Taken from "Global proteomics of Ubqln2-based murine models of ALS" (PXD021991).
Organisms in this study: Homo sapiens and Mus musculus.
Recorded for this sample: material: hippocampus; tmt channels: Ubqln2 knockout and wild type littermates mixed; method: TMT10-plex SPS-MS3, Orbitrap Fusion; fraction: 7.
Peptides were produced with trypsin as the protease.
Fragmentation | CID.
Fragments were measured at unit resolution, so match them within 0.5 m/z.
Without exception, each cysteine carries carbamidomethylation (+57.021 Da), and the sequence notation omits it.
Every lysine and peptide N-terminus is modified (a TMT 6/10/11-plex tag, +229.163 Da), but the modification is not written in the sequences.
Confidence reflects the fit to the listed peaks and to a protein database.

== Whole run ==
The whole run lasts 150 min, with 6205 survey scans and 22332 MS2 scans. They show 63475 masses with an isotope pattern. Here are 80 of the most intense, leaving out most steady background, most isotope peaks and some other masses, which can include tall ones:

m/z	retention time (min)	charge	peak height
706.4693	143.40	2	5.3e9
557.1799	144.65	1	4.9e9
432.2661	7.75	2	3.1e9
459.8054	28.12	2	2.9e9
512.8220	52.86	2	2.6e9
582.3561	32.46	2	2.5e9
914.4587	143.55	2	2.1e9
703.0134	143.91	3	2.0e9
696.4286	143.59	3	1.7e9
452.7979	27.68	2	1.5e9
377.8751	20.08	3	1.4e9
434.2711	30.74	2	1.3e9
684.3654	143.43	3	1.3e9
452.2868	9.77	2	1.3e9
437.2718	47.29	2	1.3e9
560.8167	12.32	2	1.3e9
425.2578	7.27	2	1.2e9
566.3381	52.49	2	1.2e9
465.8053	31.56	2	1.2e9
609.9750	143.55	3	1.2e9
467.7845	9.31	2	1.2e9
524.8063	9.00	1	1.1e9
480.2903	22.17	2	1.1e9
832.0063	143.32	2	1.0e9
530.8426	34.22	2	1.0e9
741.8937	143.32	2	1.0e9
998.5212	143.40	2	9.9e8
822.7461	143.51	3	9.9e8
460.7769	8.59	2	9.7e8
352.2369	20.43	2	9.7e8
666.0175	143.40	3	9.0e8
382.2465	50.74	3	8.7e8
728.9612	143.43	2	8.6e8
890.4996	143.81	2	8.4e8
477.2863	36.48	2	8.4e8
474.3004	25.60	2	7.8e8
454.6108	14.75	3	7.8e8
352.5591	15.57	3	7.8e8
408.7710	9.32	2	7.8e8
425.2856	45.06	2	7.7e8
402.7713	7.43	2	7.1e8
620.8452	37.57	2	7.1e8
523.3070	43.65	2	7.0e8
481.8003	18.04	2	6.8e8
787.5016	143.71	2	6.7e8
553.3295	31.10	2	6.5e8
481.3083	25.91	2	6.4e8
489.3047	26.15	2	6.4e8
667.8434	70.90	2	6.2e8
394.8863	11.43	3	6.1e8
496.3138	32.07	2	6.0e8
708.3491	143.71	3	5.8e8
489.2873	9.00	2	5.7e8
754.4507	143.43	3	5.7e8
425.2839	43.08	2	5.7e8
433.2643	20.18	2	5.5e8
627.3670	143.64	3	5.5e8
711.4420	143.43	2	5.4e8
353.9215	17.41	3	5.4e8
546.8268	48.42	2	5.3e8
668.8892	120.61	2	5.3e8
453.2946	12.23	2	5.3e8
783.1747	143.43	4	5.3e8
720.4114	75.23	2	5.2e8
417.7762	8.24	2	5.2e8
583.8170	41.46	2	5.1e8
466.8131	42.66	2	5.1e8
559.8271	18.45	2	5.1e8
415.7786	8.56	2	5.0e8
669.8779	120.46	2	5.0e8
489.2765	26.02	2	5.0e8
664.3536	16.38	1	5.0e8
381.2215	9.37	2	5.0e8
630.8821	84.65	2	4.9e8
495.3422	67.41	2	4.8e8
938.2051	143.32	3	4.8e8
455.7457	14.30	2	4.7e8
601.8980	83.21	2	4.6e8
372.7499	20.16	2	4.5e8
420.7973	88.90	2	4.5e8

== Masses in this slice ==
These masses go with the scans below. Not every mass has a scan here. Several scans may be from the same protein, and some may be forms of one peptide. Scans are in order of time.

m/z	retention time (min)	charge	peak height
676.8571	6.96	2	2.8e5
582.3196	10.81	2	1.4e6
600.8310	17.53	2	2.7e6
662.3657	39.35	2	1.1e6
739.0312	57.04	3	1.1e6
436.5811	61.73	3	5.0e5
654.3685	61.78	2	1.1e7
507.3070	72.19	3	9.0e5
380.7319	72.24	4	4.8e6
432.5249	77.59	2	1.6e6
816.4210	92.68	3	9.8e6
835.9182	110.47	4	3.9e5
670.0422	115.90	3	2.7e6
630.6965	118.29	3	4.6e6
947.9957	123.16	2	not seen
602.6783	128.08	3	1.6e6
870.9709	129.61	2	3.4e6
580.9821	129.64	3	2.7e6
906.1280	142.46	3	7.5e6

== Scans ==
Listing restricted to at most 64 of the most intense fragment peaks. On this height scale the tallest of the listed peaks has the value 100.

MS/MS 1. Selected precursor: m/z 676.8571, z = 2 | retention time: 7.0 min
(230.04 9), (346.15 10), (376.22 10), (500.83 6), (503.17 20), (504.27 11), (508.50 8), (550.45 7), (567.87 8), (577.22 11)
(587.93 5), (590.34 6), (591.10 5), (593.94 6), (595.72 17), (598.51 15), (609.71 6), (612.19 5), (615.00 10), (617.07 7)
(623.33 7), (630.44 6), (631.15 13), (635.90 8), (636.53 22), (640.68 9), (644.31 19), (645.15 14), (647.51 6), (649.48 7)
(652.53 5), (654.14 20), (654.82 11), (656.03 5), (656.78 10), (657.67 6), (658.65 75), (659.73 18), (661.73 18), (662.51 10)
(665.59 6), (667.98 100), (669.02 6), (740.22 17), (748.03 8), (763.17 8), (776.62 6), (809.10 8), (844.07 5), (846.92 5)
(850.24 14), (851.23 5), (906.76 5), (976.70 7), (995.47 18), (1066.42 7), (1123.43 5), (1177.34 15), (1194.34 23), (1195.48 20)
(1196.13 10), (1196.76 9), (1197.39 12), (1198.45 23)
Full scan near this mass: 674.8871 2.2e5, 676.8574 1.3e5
Explained peaks:
- y1 +K, 376.22
- y3 +NS, 577.22
- y5 +GE, 763.17
- y6 +S, 850.24
- y8 +SE, 1066.42
- b3 +GSE, 503.17
- b4 +S, 590.34
- a2, 346.15
- parent-H2O++, 667.98
- y6 isotope, 851.23
Suggested sequence: GSESGENSK
Confidence in the match: 99%
Alternative assignments: none
Source protein: ADP-ribosylation factor-like protein 13B (Arl13b, Q640N2)

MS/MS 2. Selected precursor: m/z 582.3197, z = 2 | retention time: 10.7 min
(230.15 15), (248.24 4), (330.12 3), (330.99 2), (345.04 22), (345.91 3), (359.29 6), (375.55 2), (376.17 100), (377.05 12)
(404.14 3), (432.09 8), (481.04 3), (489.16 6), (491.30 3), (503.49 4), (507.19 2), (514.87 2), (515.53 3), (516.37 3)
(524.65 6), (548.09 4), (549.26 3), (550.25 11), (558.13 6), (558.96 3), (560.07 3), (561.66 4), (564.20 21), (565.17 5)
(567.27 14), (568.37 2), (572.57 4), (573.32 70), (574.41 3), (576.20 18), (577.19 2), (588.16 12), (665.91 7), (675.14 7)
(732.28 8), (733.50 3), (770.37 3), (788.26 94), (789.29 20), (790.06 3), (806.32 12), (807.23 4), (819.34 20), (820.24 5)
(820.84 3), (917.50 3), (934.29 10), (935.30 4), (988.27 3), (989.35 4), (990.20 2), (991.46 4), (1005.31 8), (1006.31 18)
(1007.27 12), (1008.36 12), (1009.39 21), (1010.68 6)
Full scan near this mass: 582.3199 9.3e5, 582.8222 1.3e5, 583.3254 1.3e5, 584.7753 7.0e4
Explained peaks:
- y1 +K, 376.17
- y2 +D, 491.30
- y3 +P, 588.16
- y5 +GS, 732.28
- y6 +S, 819.34
- b1 +D, 345.04
- b2 +S, 432.09
- b3 +G, 489.16
- b4 +S, 576.20
- b6 +PD, 788.26
- b4-H2O, 558.13
- a2, 404.14
- parent-H2O++, 573.32
- y1 isotope, 377.05
- b4 isotope, 577.19
- b6 isotope, 789.29
- y6 isotope, 820.24
Suggested sequence: DSGSPDK
Confidence in the match: 99%
Alternative assignments: none
Source protein: Serine/threonine-protein kinase WNK2 (Wnk2, Q3UH66)

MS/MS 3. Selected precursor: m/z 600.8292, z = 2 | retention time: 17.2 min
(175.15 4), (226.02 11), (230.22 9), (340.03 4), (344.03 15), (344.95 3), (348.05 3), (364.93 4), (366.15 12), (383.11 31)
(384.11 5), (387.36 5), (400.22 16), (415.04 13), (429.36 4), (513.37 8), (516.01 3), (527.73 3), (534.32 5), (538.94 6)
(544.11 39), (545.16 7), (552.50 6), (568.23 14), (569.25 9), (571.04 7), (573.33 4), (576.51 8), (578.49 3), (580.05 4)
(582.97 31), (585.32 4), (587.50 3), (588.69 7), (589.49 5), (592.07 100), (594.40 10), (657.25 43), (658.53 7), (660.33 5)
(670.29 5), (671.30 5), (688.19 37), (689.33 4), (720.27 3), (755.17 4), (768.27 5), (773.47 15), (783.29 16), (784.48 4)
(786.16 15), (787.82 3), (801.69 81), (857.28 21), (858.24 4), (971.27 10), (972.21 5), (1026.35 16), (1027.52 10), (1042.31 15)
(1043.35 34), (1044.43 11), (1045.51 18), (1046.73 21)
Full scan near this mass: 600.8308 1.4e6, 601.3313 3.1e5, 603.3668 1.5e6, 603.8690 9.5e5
Explained peaks:
- y3 +PQR, 400.22
- y6 +GSL, 657.25
- y7 +E, 786.16
- y8 +A, 857.28
- b1 +N, 344.03
- b2 +A, 415.04
- b3 +E, 544.11
- b5 +GS, 688.19
- b8 +LPQ, 1026.35
- y7-H2O, 768.27
- b5-H2O, 670.29
- b6-H2O, 783.29
- parent-H2O++, 592.07
- b3 isotope, 545.16
- b5 isotope, 689.33
- b6-H2O isotope, 784.48
- y8 isotope, 858.24
- b8 isotope, 1027.52
Suggested sequence: NAEGSLPQR
Confidence in the match: 95%
Alternative assignments: none
Source protein: Guanylate cyclase soluble subunit alpha-1 (Gucy1a1, Q9ERL9)

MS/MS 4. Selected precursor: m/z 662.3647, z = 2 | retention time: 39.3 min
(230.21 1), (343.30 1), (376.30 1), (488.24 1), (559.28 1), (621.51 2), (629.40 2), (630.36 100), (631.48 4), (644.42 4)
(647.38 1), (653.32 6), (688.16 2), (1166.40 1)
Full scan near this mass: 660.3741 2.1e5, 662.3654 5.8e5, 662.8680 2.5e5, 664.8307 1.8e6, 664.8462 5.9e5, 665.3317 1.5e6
Explained peaks:
- y1 +K, 376.30
- b2 +EE, 488.24
- b3 +A, 559.28
- parent-H2O++, 653.32
Suggested sequence: EEAEM[+15.9949]LK
Confidence in the match: 90%
Alternative assignments: none
Source protein: Serine/threonine-protein kinase WNK2 (Wnk2, Q3UH66) (or a close relative)

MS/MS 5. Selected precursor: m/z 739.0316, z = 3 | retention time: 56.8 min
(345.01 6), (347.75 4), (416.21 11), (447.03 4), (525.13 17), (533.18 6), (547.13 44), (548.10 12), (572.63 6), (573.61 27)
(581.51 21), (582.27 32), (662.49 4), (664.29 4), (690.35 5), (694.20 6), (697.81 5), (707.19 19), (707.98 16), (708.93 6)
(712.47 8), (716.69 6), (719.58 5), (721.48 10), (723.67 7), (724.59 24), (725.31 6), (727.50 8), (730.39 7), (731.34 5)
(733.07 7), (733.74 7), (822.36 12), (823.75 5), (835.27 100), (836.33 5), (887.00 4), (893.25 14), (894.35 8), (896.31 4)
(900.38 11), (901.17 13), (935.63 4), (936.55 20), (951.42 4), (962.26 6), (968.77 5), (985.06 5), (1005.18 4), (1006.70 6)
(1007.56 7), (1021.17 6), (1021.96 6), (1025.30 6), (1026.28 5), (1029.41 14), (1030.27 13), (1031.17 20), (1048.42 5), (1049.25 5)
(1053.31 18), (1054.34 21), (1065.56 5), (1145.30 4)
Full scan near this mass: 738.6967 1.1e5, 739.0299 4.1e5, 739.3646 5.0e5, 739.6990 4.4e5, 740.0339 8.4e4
Explained peaks:
- y4, 416.21
- y10, 1065.56
- y10++, 533.18
- y11++ +P, 582.27
- y15++, 835.27
- b1 +D, 345.01
- b3 +SD, 547.13
- b4 +F, 694.20
- b6 +QA, 893.25
- b7 +C, 1053.31
- b14++, 900.38
- b5 or b13++, 822.36
- b3 isotope, 548.10
- b6 isotope, 894.35
Suggested sequence: DSDFQACPPPTPTRPGSR
Confidence in the match: 99%
Alternative assignments: none
Source protein: Reticulon-4 receptor-like 2 (Rtn4rl2, Q7M6Z0)

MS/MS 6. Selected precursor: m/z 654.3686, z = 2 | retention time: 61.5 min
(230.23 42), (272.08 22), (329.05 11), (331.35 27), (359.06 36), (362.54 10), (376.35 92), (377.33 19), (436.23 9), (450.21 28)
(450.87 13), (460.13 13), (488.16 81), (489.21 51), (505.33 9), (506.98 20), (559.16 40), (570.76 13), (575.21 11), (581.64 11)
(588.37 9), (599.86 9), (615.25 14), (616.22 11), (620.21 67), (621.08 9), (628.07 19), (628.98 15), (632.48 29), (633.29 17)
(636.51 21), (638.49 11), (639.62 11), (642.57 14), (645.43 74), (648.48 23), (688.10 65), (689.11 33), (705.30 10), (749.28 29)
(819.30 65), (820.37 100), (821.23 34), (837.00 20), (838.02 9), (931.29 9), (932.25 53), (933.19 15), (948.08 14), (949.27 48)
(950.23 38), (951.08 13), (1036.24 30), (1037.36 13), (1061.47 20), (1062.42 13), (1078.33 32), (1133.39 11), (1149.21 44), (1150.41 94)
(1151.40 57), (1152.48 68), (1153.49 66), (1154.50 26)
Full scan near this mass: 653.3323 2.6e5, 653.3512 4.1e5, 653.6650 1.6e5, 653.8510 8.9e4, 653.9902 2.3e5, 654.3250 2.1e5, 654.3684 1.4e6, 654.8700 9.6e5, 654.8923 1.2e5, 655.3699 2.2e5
Against scan 4, this peptide measures about 15.99 Da lighter. Shared peaks include scan 4's b2, b3 and y1.
Explained peaks:
- y1 +K, 376.35
- y3 +ML, 620.21
- y4 +E, 749.28
- y5 +A, 820.37
- y6 +E, 949.27
- b1 +E, 359.06
- b2 +E, 488.16
- b3 +A, 559.16
- b4 +E, 688.10
- b5 +M, 819.30
- b6 +L, 932.25
- y6-H2O, 931.29
- a2, 460.13
- parent-H2O++, 645.43
- y1 isotope, 377.33
- y3 isotope, 621.08
- b4 isotope, 689.11
- y5 isotope, 821.23
- b6 isotope, 933.19
Suggested sequence: EEAEMLK
Confidence in the match: 99%
Alternative assignments: none
Source protein: Serine/threonine-protein kinase WNK2 (Wnk2, Q3UH66) (or a close relative)

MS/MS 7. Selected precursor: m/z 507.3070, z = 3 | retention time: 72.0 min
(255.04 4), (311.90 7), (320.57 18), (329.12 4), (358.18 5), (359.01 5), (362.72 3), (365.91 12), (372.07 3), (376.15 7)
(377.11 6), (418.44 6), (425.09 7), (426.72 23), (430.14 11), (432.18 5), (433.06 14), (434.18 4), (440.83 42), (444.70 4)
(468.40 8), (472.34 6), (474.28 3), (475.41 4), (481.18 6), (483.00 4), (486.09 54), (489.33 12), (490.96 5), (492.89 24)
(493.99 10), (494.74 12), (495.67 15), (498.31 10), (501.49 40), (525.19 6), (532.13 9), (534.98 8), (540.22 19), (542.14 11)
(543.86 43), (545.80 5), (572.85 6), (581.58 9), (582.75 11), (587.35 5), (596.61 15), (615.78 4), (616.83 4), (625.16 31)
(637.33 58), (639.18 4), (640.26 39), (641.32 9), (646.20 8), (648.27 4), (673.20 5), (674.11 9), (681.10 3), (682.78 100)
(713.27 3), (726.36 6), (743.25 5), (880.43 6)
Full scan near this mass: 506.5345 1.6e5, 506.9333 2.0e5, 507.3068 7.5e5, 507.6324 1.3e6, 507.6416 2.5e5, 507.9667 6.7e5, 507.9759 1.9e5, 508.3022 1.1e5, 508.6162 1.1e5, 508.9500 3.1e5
Explained peaks:
- y3 +GPR, 329.12
- y4 +T, 430.14
- y6 +PL, 640.26
- y9++ +PLH, 494.74
- b5, 880.43
- b5++, 440.83
- b6++ +P, 489.33
- b7++ +L, 545.80
- b8++ +T, 596.61
- b9++ +G, 625.16
- parent-H2O+++, 501.49
- y6 isotope, 641.32
Suggested sequence: RFPLHPLTGPR
Confidence in the match: 99%
Alternative assignments: none
Source protein: Ankyrin repeat and sterile alpha motif domain containing 1B (Anks1b, S4R2H2)

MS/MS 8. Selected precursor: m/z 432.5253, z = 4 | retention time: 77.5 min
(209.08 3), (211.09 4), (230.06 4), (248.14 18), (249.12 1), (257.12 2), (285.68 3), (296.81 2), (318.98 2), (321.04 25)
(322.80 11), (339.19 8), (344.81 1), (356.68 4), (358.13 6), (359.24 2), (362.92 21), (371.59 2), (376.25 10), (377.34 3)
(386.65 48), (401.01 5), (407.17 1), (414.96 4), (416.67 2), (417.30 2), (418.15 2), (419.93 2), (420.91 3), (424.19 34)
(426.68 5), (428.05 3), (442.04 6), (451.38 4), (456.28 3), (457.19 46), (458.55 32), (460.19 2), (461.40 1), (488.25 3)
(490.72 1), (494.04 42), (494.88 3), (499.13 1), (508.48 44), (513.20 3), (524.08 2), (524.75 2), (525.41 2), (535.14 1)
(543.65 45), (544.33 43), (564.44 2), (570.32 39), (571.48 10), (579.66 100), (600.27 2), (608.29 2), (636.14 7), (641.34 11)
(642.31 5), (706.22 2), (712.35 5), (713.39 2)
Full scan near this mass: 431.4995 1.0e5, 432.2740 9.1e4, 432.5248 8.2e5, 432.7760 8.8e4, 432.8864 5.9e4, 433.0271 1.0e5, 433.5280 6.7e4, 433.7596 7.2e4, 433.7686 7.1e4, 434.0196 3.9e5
Explained peaks: no ion series assigned
Suggested sequence: unidentified

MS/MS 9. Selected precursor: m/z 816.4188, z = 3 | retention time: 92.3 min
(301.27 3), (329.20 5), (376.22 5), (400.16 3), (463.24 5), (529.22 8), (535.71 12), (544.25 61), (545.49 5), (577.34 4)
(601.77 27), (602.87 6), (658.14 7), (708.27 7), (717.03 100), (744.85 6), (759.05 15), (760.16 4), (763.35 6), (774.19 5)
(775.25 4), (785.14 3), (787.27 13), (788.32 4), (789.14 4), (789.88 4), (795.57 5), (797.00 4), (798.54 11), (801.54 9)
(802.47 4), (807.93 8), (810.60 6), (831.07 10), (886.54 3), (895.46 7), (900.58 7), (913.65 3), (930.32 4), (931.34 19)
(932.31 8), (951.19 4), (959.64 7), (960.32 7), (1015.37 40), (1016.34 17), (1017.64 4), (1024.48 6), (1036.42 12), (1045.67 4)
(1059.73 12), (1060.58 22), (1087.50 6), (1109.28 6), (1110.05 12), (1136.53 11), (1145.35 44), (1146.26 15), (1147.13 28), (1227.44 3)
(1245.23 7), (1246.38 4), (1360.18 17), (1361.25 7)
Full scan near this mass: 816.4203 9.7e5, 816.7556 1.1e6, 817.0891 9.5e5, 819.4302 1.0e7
Explained peaks:
- y1 +K, 376.22
- y2 +S, 463.24
- y3 +N, 577.34
- y4 +W, 763.35
- y6 +PA, 931.34
- y7 +R, 1087.50
- y7++, 544.25
- y8++ +D, 601.77
- y10++ +TE, 717.03
- y11++ +D, 774.19
- y12++ +L, 831.07
- y13++ +E, 895.46
- y15++ +EE, 1024.48
- y16++ +A, 1059.73
- b1 +V, 329.20
- b2 +A, 400.16
- b3 +E, 529.22
- b5 +EE, 787.27
- b7 +LD, 1015.37
- b11++, 759.05
- b16++, 1036.42
- b9-H2O, 1227.44
- b12-H2O++, 798.54
- b5 isotope, 788.32
- y6 isotope, 932.31
- b7 isotope, 1016.34
Suggested sequence: VAEEELDTEDRPAWNSK
Confidence in the match: 99%
Alternative assignments: none
Source protein: Sodium-dependent neutral amino acid transporter SLC6A17 (Slc6a17, Q8BJI1)

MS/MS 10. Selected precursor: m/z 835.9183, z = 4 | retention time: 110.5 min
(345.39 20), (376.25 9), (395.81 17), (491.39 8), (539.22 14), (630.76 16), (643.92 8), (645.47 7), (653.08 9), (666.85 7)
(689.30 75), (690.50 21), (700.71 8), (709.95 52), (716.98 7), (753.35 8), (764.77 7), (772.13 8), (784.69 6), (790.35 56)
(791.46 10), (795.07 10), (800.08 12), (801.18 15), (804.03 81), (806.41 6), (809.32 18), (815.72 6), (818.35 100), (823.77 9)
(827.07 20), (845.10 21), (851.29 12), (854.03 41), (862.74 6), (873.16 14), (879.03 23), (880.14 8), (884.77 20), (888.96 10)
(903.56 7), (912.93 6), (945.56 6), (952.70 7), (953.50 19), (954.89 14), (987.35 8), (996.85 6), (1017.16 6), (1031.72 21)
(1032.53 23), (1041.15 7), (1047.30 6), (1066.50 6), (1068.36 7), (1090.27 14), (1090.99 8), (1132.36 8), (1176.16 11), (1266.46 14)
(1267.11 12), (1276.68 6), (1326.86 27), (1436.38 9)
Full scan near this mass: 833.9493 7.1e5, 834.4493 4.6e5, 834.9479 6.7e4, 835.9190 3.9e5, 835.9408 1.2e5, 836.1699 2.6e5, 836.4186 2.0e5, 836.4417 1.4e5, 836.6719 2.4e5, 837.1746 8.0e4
Explained peaks:
- y1 +K, 376.25
- y2 +D, 491.39
- y4 +PT, 689.30
- y4++, 345.39
- y5 +T, 790.35
- y5++, 395.81
- y6 +I, 903.56
- y10++, 630.76
- y12++ +TA, 716.98
- y14++ +DS, 818.35
- y16++ +AA, 888.96
- b16++, 954.89
- b18++ +TA, 1041.15
- b19++ +V, 1090.99
- b24++, 1326.86
- b23-H2O++, 1267.11
- y4 isotope, 690.50
- y5 isotope, 791.46
Suggested sequence: ICEEETGSTSIQAADSTAVNGSITPTDK
Confidence in the match: 90%
Alternative assignments: none
Source protein: Cytokine-like nuclear factor N-PAC (Glyr1, Q922P9)

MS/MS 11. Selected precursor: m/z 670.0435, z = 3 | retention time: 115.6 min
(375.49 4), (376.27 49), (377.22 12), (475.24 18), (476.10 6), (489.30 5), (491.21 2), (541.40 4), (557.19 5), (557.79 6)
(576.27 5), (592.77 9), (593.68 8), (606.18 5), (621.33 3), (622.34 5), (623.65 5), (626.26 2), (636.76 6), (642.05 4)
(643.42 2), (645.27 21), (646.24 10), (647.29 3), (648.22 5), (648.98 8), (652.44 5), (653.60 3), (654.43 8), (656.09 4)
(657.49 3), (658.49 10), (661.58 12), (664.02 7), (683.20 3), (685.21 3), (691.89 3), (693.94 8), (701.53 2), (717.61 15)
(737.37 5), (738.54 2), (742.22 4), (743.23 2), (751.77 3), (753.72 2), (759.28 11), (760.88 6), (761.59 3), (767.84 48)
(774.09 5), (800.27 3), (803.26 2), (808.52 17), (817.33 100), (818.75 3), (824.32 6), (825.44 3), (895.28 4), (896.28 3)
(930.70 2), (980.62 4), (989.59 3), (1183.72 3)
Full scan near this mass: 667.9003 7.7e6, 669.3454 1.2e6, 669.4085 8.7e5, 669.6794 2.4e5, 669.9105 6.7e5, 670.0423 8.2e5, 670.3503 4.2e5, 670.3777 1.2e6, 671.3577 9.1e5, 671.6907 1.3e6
Explained peaks:
- y1 +K, 376.27
- y2 +V, 475.24
- y3 +F, 622.34
- y4 +D, 737.37
- y5 +S, 824.32
- y6 +A, 895.28
- b4, 645.27
- b5 +P, 742.22
- b11++, 592.77
- b13++ +SD, 693.94
- b14++ +F, 767.84
- b15++ +V, 817.33
- y1 isotope, 377.22
- y2 isotope, 476.10
- b4 isotope, 646.24
- y4 isotope, 738.54
- y5 isotope, 825.44
Suggested sequence: QSSLPGTGGVASDFVK
Confidence in the match: 99%
Alternative assignments: none
Source protein: Serine/threonine-protein kinase WNK2 (Wnk2, Q3UH66)

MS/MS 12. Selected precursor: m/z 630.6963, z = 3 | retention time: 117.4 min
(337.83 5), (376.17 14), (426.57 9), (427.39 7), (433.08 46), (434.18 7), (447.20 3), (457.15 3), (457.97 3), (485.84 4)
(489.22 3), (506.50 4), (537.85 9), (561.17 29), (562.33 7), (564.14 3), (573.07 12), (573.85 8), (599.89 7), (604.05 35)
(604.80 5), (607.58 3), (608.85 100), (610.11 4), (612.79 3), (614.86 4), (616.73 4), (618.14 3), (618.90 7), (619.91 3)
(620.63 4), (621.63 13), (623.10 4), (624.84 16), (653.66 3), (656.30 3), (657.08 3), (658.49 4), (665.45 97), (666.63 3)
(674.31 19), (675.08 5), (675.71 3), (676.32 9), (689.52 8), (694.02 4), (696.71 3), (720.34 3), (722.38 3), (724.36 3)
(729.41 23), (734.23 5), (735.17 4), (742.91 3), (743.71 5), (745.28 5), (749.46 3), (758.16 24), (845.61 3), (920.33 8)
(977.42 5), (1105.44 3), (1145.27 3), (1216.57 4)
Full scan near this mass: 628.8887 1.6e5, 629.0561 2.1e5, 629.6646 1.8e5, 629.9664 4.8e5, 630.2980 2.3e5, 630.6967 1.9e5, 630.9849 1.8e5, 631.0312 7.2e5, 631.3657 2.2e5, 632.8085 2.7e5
Explained peaks:
- y1 +K, 376.17
- y2 +G, 433.08
- y3 +Q, 561.17
- y4 +L, 674.31
- y5 +A, 745.28
- y7++ +PA, 457.15
- y8++ +G, 485.84
- b4, 734.23
- b6 +GE, 920.33
- b7 +G, 977.42
- b8++ +P, 537.85
- b9++ +A, 573.07
- b10 +A, 1216.57
- b10++, 608.85
- b11++ +L, 665.45
- b12++ +Q, 729.41
- b13++ +G, 758.16
- parent-H2O+++, 624.84
- y2 isotope, 434.18
- y3 isotope, 562.33
Suggested sequence: YIEVGEGPAALQGK
Confidence in the match: 99%
Alternative assignments: none
Source protein: Rho GTPase-activating protein 32 (Arhgap32, Q811P8)

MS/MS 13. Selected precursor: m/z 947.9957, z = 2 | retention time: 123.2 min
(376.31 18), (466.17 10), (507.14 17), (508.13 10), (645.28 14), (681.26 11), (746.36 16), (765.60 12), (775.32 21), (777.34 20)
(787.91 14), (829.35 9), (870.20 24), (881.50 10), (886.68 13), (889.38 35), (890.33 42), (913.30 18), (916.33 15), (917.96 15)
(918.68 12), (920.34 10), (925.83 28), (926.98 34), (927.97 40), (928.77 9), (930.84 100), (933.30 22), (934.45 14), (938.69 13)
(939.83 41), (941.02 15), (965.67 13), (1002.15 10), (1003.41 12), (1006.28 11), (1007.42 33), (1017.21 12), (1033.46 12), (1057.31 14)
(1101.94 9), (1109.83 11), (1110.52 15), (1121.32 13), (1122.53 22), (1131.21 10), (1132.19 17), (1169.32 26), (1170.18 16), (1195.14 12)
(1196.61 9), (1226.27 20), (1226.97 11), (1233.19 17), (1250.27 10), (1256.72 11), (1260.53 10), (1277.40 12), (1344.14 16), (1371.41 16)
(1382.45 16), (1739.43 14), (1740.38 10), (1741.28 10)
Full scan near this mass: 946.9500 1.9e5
Explained peaks:
- y1 +K, 376.31
- y2 +M, 507.14
- y6, 1006.28
- y7 +D, 1121.32
- b4, 645.28
- b6 +ED, 889.38
- a5 or y4-H2O, 746.36
- parent-NH3++, 939.83
Suggested sequence: NSTIEDLEQEMK
Confidence in the match: 99%
Alternative assignments: none
Source protein: GRIP and coiled-coil domain-containing protein 2 (Gcc2, Q8CHG3)

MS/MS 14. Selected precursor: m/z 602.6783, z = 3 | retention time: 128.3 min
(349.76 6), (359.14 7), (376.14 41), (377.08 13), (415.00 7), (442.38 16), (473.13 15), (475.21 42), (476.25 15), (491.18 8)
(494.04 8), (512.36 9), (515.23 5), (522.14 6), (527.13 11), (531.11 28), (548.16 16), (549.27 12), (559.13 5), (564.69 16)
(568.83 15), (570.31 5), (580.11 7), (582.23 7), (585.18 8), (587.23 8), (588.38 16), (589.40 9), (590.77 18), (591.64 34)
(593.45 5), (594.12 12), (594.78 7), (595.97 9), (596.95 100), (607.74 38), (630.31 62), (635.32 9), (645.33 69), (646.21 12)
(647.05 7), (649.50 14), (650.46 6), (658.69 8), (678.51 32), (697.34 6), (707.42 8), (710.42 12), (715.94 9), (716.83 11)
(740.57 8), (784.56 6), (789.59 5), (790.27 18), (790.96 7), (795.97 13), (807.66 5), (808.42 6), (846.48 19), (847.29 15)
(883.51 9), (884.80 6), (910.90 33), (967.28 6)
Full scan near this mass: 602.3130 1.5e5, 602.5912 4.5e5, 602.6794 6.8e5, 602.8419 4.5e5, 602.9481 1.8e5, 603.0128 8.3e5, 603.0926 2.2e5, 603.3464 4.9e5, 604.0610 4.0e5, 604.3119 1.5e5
Explained peaks:
- y1 +K, 376.14
- y2 +D, 491.18
- y3 +G, 548.16
- y8++, 568.83
- b5, 784.56
- b6 +V, 883.51
- b6++, 442.38
- b9++ +CNT, 630.31
- b10++ +G, 658.69
- b11++ +D, 715.94
- y1-NH3, 359.14
- y2-H2O, 473.13
- y3-NH3, 531.11
- b10-H2O++ or y4, 649.50
- parent-H2O+++, 596.95
- y1 isotope, 377.08
Suggested sequence: LTILNVCNTGDK
Confidence in the match: 99%
Alternative assignments: none
Source protein: Serine/threonine-protein kinase WNK2 (Wnk2, Q3UH66)

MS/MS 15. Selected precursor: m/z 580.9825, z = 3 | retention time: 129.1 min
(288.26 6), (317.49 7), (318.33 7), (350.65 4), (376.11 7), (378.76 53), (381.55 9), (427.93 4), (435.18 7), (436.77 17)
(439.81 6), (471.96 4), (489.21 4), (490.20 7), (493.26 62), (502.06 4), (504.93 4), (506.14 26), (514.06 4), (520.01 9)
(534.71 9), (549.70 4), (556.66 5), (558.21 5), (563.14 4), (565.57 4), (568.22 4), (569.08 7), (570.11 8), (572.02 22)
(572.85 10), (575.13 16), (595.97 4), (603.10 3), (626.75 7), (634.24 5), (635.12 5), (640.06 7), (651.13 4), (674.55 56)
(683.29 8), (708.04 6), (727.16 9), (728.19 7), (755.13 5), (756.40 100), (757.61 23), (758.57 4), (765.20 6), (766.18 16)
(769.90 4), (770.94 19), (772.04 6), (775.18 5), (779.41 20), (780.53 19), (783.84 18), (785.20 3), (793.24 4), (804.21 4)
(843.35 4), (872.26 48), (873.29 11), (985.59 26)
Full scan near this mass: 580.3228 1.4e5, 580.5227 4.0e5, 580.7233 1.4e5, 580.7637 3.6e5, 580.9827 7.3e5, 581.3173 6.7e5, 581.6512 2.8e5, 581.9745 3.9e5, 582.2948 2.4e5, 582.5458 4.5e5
Explained peaks:
- y2 +LR, 288.26
- y6, 756.40
- y6++, 378.76
- b7, 872.26
- b7++, 436.77
- b8 +L, 985.59
- b13++, 783.84
- b8++ or y8++, 493.26
- parent-H2O+++, 575.13
- b7 isotope, 873.29
Suggested sequence: GINEGGDLPEELLR
Confidence in the match: 99%
Alternative assignments: none
Source protein: Cytohesin-3 (Cyth3, O08967) (or a close relative)

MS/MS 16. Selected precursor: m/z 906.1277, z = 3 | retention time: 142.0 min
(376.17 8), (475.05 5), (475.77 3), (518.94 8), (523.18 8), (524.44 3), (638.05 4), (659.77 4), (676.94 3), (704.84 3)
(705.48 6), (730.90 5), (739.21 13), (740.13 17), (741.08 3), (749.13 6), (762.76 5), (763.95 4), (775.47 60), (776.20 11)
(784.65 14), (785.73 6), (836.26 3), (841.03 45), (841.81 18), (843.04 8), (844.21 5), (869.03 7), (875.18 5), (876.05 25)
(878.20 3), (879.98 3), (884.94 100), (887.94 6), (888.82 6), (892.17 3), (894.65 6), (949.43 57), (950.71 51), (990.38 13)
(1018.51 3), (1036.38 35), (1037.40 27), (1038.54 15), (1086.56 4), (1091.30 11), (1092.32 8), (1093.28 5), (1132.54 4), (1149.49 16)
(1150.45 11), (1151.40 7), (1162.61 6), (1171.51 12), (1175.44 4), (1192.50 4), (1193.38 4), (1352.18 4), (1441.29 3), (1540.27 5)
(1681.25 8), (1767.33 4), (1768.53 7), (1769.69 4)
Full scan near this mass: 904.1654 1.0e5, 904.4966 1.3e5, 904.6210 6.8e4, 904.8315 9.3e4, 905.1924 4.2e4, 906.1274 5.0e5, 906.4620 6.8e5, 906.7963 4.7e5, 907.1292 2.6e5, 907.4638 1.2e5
Explained peaks:
- y1 +K, 376.17
- y2 +F, 523.18
- y4 +TD, 739.21
- y6 +PI, 949.43
- y6++, 475.05
- y7 +S, 1036.38
- y7++, 518.94
- y8 +L, 1149.49
- y12++, 762.76
- b8, 1091.30
- b9 +T, 1192.50
- b13++, 784.65
- b14++ +L, 841.03
- b20++, 1171.51
- y7-H2O, 1018.51
- y8-NH3, 1132.54
- b9-NH3, 1175.44
- b13-H2O++, 775.47
- b12-H2O++ or b12-NH3++, 740.13
- y7 isotope, 1037.40
- b8 isotope, 1092.32
- y8 isotope, 1150.45
Suggested sequence: GENQGQTFTCGSALSPITDFK
Confidence in the match: 99%
Alternative assignments: none
Source protein: A-type potassium channel modulatory protein DPP6 (Dpp6, Q9Z218)

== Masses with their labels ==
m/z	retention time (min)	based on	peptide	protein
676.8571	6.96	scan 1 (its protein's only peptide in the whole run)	GSESGENSK	Arl13b (rests on one peptide)
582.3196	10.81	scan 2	DSGSPDK	Wnk2
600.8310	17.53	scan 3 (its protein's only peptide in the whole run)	NAEGSLPQR	Gucy1a1 (rests on one peptide)
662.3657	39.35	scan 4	EEAEM[+15.9949]LK	Wnk2 (or a close relative)
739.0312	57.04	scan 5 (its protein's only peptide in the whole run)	DSDFQACPPPTPTRPGSR	Rtn4rl2 (rests on one peptide)
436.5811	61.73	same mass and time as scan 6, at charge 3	EEAEMLK	Wnk2 (or a close relative)
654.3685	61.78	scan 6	EEAEMLK	Wnk2 (or a close relative)
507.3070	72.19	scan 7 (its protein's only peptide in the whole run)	RFPLHPLTGPR	Anks1b (rests on one peptide)
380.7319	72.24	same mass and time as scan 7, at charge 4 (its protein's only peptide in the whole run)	RFPLHPLTGPR	Anks1b (rests on one peptide)
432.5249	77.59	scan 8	unknown	-
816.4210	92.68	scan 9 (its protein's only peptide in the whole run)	VAEEELDTEDRPAWNSK	Slc6a17 (rests on one peptide)
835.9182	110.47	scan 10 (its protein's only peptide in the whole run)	ICEEETGSTSIQAADSTAVNGSITPTDK	Glyr1 (rests on one peptide)
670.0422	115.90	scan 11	QSSLPGTGGVASDFVK	Wnk2
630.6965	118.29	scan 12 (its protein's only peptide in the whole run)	YIEVGEGPAALQGK	Arhgap32 (rests on one peptide)
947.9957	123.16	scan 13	NSTIEDLEQEMK	Gcc2
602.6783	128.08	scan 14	LTILNVCNTGDK	Wnk2
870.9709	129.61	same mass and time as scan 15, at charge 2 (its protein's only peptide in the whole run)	GINEGGDLPEELLR	Cyth3 (or a close relative) (rests on one peptide)
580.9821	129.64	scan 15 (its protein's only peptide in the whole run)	GINEGGDLPEELLR	Cyth3 (or a close relative) (rests on one peptide)
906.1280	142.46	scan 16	GENQGQTFTCGSALSPITDFK	Dpp6

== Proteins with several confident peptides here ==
- Scans 2, 4, 6, 11 and 14: 4 peptides of Serine/threonine-protein kinase WNK2 (Wnk2, Q3UH66). These scans cover residues 241-247, 557-563, 1137-1148 and 1768-1783 of its 2149 residues. 1 of the peptides could also come from a close relative.